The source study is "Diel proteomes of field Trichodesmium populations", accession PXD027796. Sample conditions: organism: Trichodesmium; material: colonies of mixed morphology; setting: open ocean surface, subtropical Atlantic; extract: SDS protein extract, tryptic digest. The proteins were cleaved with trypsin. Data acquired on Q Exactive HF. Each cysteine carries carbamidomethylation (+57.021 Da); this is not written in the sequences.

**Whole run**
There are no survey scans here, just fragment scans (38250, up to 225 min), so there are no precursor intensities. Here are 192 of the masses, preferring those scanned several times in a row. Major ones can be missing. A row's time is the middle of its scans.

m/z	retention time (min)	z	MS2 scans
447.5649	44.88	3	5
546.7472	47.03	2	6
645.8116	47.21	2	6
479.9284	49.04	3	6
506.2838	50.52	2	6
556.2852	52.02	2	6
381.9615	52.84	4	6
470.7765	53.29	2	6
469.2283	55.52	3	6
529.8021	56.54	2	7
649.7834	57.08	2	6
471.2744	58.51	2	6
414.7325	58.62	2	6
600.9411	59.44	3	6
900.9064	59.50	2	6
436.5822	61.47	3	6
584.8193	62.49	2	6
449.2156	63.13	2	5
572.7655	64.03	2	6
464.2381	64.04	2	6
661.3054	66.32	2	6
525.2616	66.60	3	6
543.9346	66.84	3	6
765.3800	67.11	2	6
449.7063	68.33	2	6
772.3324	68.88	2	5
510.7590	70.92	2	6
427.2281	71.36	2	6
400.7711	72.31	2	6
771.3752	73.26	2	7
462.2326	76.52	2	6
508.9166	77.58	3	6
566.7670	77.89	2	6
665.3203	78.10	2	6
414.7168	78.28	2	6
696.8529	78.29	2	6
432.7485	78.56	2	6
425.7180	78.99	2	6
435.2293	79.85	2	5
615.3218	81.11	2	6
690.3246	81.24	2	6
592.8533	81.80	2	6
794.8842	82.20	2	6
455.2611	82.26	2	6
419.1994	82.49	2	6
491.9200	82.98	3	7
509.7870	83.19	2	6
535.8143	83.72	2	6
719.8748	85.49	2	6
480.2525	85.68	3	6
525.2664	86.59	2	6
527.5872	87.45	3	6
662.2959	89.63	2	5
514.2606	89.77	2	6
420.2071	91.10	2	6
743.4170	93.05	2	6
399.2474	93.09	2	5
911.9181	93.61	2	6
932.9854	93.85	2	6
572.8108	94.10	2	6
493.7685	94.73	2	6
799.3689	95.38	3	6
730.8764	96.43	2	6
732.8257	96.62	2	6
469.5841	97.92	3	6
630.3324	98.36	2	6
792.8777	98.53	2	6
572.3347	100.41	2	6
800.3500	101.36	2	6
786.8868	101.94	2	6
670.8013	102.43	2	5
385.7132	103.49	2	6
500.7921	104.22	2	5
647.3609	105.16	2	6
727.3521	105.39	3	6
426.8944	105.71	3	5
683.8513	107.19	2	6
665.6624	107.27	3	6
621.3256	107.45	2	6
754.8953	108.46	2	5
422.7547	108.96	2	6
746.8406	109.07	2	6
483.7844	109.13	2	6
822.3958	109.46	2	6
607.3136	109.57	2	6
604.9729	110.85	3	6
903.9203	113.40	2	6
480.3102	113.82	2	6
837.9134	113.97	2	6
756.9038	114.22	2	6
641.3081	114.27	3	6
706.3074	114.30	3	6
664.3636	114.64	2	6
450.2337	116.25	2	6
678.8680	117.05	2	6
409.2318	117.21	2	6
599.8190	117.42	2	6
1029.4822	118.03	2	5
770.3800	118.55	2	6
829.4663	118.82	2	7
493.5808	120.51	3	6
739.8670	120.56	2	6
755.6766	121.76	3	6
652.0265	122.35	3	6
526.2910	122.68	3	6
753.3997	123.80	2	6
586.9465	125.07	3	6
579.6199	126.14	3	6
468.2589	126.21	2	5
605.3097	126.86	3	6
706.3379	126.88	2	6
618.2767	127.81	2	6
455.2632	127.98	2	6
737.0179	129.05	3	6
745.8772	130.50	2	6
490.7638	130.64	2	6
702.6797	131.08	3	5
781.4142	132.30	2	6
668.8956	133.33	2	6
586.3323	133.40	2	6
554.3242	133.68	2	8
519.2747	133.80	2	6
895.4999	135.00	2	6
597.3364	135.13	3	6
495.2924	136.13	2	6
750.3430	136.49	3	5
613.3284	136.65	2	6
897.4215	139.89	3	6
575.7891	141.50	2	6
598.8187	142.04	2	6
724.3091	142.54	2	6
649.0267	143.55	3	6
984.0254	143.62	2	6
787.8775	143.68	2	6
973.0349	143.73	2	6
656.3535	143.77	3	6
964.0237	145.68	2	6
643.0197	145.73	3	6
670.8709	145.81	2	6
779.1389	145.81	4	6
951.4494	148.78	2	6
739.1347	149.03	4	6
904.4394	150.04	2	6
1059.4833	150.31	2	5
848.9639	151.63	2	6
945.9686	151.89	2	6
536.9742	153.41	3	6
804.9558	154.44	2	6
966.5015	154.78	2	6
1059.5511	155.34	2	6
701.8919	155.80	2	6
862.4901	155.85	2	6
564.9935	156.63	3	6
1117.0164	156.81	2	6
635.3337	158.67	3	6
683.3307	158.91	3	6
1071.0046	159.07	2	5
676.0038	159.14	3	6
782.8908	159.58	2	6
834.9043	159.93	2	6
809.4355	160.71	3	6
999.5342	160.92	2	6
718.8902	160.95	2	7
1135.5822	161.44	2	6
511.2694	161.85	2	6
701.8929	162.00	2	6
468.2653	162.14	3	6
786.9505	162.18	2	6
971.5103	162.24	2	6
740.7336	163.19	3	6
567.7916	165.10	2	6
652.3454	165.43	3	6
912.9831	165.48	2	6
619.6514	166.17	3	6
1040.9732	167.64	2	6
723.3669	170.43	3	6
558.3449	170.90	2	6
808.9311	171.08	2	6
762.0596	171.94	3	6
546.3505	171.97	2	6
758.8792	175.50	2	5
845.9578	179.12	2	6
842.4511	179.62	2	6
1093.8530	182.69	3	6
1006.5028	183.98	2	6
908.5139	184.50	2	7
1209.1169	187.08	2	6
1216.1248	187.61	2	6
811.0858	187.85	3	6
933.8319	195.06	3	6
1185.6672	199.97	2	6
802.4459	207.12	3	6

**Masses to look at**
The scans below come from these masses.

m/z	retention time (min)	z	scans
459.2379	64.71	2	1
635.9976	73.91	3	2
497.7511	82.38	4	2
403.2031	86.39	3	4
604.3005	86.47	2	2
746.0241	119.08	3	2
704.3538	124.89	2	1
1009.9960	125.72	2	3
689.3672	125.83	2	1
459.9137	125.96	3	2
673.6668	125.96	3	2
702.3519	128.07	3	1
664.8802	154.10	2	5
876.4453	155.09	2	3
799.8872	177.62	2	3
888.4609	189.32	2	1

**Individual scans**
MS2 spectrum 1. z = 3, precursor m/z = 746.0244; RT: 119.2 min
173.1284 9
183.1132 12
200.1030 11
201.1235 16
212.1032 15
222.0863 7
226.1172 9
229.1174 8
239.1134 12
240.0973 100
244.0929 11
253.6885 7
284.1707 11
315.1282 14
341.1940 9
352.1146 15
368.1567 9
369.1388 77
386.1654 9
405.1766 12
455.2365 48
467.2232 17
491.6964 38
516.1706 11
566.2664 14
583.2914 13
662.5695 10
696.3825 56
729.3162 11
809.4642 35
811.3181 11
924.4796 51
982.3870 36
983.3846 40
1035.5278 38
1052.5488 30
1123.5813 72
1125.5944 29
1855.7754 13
Fragment matches: -
First choice: no peptide assigned

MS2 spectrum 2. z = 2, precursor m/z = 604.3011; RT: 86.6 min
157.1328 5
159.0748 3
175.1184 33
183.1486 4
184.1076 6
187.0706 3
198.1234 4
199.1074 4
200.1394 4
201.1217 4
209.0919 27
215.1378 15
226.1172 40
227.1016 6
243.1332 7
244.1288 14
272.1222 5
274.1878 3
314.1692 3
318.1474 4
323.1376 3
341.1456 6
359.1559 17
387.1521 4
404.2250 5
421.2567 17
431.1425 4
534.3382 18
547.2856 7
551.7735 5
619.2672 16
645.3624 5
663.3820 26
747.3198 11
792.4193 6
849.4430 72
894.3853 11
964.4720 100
Fragment matches: {"175.1184": "y1+", "274.1878": "y2+", "421.2567": "y3+", "534.3382": "y4+", "663.3820": "y5+", "792.4193": "y6+", "849.4430": "y7+", "964.4720": "y8+", "244.1288": "b2+", "359.1559": "b3+", "404.2250": "y3-NH3+", "226.1172": "b2-H2O+", "227.1016": "b2-NH3+", "341.1456": "b3-H2O+", "159.0748": "internal-GE-CO", "187.0706": "internal-GE", "215.1378": "internal-EL-CO", "243.1332": "internal-EL", "431.1425": "internal-DGEE"}
First choice: DKDGEELFVR
Reliability: 0.99

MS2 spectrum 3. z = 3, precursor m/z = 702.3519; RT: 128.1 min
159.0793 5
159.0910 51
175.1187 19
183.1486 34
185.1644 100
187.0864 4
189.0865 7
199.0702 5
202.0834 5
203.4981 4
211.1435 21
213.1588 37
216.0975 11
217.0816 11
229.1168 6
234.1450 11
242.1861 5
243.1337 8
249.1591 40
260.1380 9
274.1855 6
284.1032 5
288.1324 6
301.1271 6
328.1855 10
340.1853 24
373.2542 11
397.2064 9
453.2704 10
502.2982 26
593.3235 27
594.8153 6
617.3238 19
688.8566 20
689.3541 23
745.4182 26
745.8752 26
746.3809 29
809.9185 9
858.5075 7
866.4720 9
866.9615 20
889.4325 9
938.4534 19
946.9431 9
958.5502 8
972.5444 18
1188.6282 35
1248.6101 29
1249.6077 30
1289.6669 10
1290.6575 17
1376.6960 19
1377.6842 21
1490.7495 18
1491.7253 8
Fragment matches: {"175.1187": "y1+", "274.1855": "y2+", "373.2542": "y3+", "502.2982": "y4+", "617.3238": "y5+", "745.4182": "y6+", "858.5075": "y7+", "972.5444": "y8+", "1188.6282": "y10+", "594.8153": "y10++", "1289.6669": "y11+", "1376.6960": "y12+", "688.8566": "y12++", "1490.7495": "y13+", "745.8752": "y13++", "889.4325": "y15++", "946.9431": "y16++", "213.1588": "b2+", "328.1855": "b3+", "185.1644": "a2+", "189.0865": "internal-ST", "199.0702": "internal-DT-H2O", "202.0834": "internal-NS", "217.0816": "internal-DT", "229.1168": "internal-ID", "242.1861": "internal-LK", "260.1380": "internal-TW-CO", "288.1324": "internal-TW", "301.1271": "internal-WN", "159.0910": "Imm-W", "689.3541": "y12++ M+1", "746.3809": "y13++ M+1"}
First choice: VIDTWNSTSENLKN[Deamidated]EVVR
Reliability: 0.99

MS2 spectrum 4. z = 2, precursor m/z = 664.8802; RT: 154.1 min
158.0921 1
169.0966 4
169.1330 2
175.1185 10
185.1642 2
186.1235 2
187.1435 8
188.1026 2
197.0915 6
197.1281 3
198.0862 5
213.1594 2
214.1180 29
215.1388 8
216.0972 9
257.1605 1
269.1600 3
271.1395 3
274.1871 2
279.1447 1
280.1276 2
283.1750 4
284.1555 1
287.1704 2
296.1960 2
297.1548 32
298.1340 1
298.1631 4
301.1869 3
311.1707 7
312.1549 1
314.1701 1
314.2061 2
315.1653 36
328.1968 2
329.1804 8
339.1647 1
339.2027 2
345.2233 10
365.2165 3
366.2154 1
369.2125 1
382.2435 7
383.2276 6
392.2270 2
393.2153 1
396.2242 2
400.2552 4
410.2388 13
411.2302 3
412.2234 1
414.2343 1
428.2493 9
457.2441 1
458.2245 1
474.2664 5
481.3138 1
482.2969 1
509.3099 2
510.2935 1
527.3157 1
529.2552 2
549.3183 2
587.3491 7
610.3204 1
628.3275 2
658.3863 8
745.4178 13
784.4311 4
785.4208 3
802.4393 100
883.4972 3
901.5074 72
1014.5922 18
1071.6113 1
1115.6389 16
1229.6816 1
Fragment matches: {"175.1185": "y1+", "274.1871": "y2+", "345.2233": "y3+", "474.2664": "y4+", "587.3491": "y5+", "658.3863": "y6+", "745.4178": "y7+", "802.4393": "y8+", "901.5074": "y9+", "1014.5922": "y10+", "1115.6389": "y11+", "1229.6816": "y12+", "214.1180": "b2+", "315.1653": "b3+", "428.2493": "b4+", "527.3157": "b5+", "158.0921": "y1-NH3+", "257.1605": "y2-NH3+", "328.1968": "y3-NH3+", "457.2441": "y4-NH3+", "784.4311": "y8-H2O+", "883.4972": "y9-H2O+", "549.3183": "y11-H2O++", "197.0915": "b2-NH3+", "297.1548": "b3-H2O+", "410.2388": "b4-H2O+", "509.3099": "b5-H2O+", "510.2935": "b5-NH3+", "186.1235": "a2+", "287.1704": "a3+", "400.2552": "a4+", "185.1642": "internal-LV-CO", "187.1435": "internal-TL-CO", "188.1026": "internal-NT-CO", "197.1281": "internal-TL-H2O", "198.0862": "internal-NT-H2O", "213.1594": "internal-LV", "215.1388": "internal-TL", "216.0972": "internal-NT", "296.1960": "internal-TLV-H2O", "311.1707": "internal-NTL-H2O", "314.1701": "internal-ALE", "314.2061": "internal-TLV", "329.1804": "internal-NTL"}
First choice: VNTLVGSALEAVR
Reliability: 0.99

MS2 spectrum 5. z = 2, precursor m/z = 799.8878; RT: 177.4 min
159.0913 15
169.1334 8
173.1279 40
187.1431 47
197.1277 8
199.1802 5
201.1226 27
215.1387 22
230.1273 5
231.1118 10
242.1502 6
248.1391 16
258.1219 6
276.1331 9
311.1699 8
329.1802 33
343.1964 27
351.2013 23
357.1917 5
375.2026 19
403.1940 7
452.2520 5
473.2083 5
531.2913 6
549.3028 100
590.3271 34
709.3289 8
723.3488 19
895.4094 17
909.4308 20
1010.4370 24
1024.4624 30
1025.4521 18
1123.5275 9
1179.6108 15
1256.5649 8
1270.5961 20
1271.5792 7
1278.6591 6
Fragment matches: -
First choice: no reliable match

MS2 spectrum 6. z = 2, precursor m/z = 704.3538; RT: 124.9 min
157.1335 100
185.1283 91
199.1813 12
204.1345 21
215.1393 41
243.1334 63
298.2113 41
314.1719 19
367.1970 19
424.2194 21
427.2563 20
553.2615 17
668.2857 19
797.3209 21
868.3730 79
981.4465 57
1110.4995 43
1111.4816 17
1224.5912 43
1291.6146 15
Fragment matches: {"204.1345": "y2+", "367.1970": "y3+", "424.2194": "y4+", "553.2615": "y5+", "668.2857": "y6+", "797.3209": "y7+", "868.3730": "y8+", "981.4465": "y9+", "1110.4995": "y10+", "185.1283": "b2+", "298.2113": "b3+", "427.2563": "b4+", "157.1335": "a2+", "215.1393": "internal-IE-CO", "243.1334": "internal-IE", "314.1719": "internal-ELA"}
First choice: AIIELAEDEGYGK
Reliability: 0.99

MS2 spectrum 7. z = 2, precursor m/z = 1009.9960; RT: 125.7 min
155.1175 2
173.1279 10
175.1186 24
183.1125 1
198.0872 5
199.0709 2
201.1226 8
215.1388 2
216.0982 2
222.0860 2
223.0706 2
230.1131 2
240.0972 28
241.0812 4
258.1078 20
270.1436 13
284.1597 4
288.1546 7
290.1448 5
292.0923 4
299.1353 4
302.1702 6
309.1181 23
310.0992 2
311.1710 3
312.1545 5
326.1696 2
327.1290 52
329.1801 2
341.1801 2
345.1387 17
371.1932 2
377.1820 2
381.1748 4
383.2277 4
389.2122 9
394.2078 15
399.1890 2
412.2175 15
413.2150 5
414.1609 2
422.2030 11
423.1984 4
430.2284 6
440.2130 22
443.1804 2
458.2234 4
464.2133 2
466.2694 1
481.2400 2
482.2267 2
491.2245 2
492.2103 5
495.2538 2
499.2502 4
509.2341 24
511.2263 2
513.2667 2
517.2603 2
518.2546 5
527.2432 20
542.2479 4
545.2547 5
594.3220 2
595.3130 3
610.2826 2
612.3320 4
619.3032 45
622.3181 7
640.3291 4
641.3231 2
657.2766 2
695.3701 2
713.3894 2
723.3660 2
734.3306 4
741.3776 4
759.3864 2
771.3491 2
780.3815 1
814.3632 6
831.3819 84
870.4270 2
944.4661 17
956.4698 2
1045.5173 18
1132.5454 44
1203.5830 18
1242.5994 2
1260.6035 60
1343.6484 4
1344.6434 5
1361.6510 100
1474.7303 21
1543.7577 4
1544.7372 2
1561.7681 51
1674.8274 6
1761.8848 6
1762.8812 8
Fragment matches: {"175.1186": "y1+", "290.1448": "y2+", "389.2122": "y3+", "518.2546": "y4+", "619.3032": "y5+", "734.3306": "y6+", "831.3819": "y7+", "944.4661": "y8+", "1045.5173": "y9+", "1132.5454": "y10+", "1203.5830": "y11+", "1260.6035": "y12+", "1361.6510": "y13+", "1474.7303": "y14+", "1561.7681": "y15+", "1761.8848": "y17+", "258.1078": "b2+", "345.1387": "b3+", "458.2234": "b4+", "545.2547": "b5+", "759.3864": "b7+", "814.3632": "y7-NH3+", "1242.5994": "y12-H2O+", "1343.6484": "y13-H2O+", "1543.7577": "y15-H2O+", "1544.7372": "y15-NH3+", "240.0972": "b2-H2O+", "241.0812": "b2-NH3+", "327.1290": "b3-H2O+", "440.2130": "b4-H2O+", "527.2432": "b5-H2O+", "640.3291": "b6-H2O+", "741.3776": "b7-H2O+", "956.4698": "b10-H2O+", "230.1131": "a2+", "430.2284": "a4+", "517.2603": "a5+", "173.1279": "internal-SI-CO", "183.1125": "internal-SI-H2O", "198.0872": "internal-QS-H2O", "201.1226": "internal-SI", "215.1388": "internal-IT", "216.0982": "internal-QS", "270.1436": "internal-SIS-H2O", "284.1597": "internal-SIT-H2O", "288.1546": "internal-SIS", "302.1702": "internal-SIT", "311.1710": "internal-QSI-H2O", "326.1696": "internal-LPD", "329.1801": "internal-QSI", "542.2479": "internal-PDTEV", "1344.6434": "y13-H2O+ M+1", "1762.8812": "y17+ M+1"}
First choice: EQSISITGASTLPDTEVDR
Reliability: 0.99

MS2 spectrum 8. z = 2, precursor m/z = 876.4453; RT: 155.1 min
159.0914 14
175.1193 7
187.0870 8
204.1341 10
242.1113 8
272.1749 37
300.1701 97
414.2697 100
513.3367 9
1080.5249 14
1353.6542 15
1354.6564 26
Fragment matches: {"204.1341": "y2+", "414.2697": "y4+", "513.3367": "y5+", "1080.5249": "y10+", "1353.6542": "y13+", "300.1701": "b2+", "272.1749": "a2+", "159.0914": "Imm-W"}
First choice: LWVSSVDYSSDVPLGK
Reliability: 0.90

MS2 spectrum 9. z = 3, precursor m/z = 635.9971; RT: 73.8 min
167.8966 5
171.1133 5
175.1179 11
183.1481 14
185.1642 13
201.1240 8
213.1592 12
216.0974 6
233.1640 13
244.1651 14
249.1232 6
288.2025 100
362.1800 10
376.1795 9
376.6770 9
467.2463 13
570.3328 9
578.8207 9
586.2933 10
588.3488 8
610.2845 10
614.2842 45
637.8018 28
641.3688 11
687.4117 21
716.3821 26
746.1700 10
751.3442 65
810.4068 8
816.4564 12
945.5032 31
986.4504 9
Fragment matches: {"175.1179": "y1+", "288.2025": "y2+", "588.3488": "y5+", "687.4117": "y6+", "816.4564": "y7+", "945.5032": "y8+", "614.2842": "b5+", "751.3442": "b6+", "376.1795": "b6++", "610.2845": "b10++", "570.3328": "y5-H2O+", "586.2933": "a5+"}
First choice: RQEAEHPIEEVGKDLR
Reliability: 0.99

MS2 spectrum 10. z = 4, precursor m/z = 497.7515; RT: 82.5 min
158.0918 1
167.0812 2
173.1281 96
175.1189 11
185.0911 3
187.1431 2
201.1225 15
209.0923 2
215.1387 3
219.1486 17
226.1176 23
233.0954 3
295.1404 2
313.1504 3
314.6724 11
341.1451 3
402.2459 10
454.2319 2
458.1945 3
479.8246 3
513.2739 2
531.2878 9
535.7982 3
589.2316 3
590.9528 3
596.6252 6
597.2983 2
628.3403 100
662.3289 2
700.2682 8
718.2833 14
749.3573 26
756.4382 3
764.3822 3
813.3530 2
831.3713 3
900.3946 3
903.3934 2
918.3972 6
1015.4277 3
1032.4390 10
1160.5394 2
Fragment matches: {"175.1189": "y1+", "402.2459": "y3+", "531.2878": "y4+", "628.3403": "y5+", "314.6724": "y5++", "756.4382": "y6+", "535.7982": "y9++", "596.6252": "y15+++", "201.1225": "b2+", "918.3972": "b8+", "158.0918": "y1-NH3+", "513.2739": "y4-H2O+", "900.3946": "b8-H2O+", "173.1281": "a2+", "341.1451": "internal-PEN", "454.2319": "internal-PENI"}
First choice: SIEMGREDLSNKPENIR
Reliability: 0.99

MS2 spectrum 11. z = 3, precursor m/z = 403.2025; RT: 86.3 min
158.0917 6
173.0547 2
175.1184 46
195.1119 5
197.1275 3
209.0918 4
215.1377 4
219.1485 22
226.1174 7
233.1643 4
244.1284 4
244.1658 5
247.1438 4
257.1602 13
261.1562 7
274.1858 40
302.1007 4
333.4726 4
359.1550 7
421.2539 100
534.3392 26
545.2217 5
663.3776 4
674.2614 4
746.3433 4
Same neutral mass as scan 2, at another charge and at about the same time. Shared peaks include that scan's b2+, b3+, y1+, y2+, y3+, y4+ and y5+.
Fragment matches: {"175.1184": "y1+", "274.1858": "y2+", "421.2539": "y3+", "534.3392": "y4+", "663.3776": "y5+", "244.1284": "b2+", "359.1550": "b3+", "545.2217": "b5+", "674.2614": "b6+", "158.0917": "y1-NH3+", "257.1602": "y2-NH3+", "226.1174": "b2-H2O+", "173.0547": "internal-DG", "219.1485": "internal-FV-CO", "247.1438": "internal-FV"}
First choice: DKDGEELFVR
Reliability: 0.99

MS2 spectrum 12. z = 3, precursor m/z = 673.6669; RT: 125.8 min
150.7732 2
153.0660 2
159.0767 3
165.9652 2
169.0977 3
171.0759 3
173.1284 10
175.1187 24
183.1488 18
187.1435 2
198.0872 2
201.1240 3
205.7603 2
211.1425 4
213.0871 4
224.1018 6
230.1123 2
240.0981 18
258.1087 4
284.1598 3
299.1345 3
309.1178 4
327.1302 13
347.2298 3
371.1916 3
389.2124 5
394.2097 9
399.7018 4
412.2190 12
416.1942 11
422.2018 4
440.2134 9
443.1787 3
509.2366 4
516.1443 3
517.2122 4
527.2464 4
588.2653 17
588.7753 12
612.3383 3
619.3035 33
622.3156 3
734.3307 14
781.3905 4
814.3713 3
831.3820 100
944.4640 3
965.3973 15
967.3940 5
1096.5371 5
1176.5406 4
The same neutral mass as scan 7, at another charge and at about the same time. Shared peaks include scan 7's b2+, y1+, y3+, y5+, y6+, y7+ and y8+.
Fragment matches: {"175.1187": "y1+", "389.2124": "y3+", "619.3035": "y5+", "734.3307": "y6+", "831.3820": "y7+", "416.1942": "y7++", "944.4640": "y8+", "781.3905": "y15++", "258.1087": "b2+", "240.0981": "b2-H2O+", "327.1302": "b3-H2O+", "440.2134": "b4-H2O+", "527.2464": "b5-H2O+", "230.1123": "a2+", "159.0767": "internal-TG", "173.1284": "internal-SI-CO", "183.1488": "internal-LP-CO", "201.1240": "internal-SI", "211.1425": "internal-LP", "213.0871": "internal-PD", "443.1787": "internal-PDTE"}
First choice: EQSISITGASTLPDTEVDR
Reliability: 0.90

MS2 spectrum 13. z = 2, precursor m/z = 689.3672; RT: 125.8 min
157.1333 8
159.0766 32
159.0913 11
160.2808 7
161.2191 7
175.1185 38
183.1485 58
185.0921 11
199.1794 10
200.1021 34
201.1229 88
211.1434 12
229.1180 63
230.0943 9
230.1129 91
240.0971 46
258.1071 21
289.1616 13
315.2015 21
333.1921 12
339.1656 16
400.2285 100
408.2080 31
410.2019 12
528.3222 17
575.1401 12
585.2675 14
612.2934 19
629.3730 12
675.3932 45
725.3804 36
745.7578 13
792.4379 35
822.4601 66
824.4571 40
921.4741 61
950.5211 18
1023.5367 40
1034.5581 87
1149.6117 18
Fragment matches: {"175.1185": "y1+", "400.2285": "y3+", "528.3222": "y4+", "675.3932": "y5+", "822.4601": "y6+", "950.5211": "y7+", "1149.6117": "y9+", "229.1180": "b2+", "410.2019": "b4-H2O+", "201.1229": "a2+"}
First choice: DLAQQFFKPQR
Reliability: 0.99

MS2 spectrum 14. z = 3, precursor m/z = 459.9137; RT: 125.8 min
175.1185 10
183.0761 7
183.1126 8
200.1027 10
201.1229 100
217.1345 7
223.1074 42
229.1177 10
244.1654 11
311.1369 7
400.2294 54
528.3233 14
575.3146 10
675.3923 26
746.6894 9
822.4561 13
Same neutral mass as scan 13, in a different charge state and at about the same time. The peaks in common include scan 13's b2+, y1+, y3+, y4+, y5+ and y6+.
Fragment matches: {"175.1185": "y1+", "400.2294": "y3+", "528.3233": "y4+", "675.3923": "y5+", "822.4561": "y6+", "575.3146": "y9++", "229.1177": "b2+", "201.1229": "a2+", "200.1027": "internal-AQ"}
First choice: DLAQQFFKPQR
Reliability: 0.99

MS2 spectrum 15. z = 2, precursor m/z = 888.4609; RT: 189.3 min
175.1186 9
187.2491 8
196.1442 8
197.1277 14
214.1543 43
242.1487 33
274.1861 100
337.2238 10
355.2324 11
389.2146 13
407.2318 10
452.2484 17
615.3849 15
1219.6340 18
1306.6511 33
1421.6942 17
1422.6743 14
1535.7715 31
Fragment matches: -
First choice: unidentified

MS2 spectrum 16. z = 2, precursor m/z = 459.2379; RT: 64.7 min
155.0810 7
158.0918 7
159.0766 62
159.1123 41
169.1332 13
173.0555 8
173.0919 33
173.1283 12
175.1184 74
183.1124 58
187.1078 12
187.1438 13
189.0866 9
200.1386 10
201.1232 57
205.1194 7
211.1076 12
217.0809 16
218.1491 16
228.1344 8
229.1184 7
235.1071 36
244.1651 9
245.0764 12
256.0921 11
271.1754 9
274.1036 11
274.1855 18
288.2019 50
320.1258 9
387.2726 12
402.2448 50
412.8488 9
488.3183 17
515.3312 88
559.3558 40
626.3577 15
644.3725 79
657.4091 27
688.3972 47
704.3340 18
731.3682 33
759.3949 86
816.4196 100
Fragment matches: {"175.1184": "y1+", "288.2019": "y2+", "402.2448": "y3+", "515.3312": "y4+", "644.3725": "y5+", "759.3949": "y6+", "159.0766": "b2+", "274.1036": "b3+", "158.0918": "y1-NH3+", "271.1754": "y2-NH3+", "626.3577": "y5-H2O+", "256.0921": "b3-H2O+", "200.1386": "internal-LN-CO", "217.0809": "internal-DE-CO", "228.1344": "internal-LN", "245.0764": "internal-DE"}
First choice: SADELNIR
Reliability: 0.55
Not ruled out: TGDELNIR (0.35)

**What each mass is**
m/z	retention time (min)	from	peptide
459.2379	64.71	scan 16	SADELNIR (uncertain)
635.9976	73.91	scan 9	RQEAEHPIEEVGKDLR
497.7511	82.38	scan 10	SIEMGREDLSNKPENIR
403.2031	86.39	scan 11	DKDGEELFVR
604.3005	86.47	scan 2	DKDGEELFVR
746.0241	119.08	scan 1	unknown
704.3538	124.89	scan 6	AIIELAEDEGYGK
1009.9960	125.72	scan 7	EQSISITGASTLPDTEVDR
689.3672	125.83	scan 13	DLAQQFFKPQR
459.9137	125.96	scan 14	DLAQQFFKPQR
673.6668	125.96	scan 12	EQSISITGASTLPDTEVDR
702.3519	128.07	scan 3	VIDTWNSTSENLKN[Deamidated]EVVR
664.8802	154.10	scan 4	VNTLVGSALEAVR
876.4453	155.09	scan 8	LWVSSVDYSSDVPLGK
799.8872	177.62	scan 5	unknown
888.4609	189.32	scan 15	unknown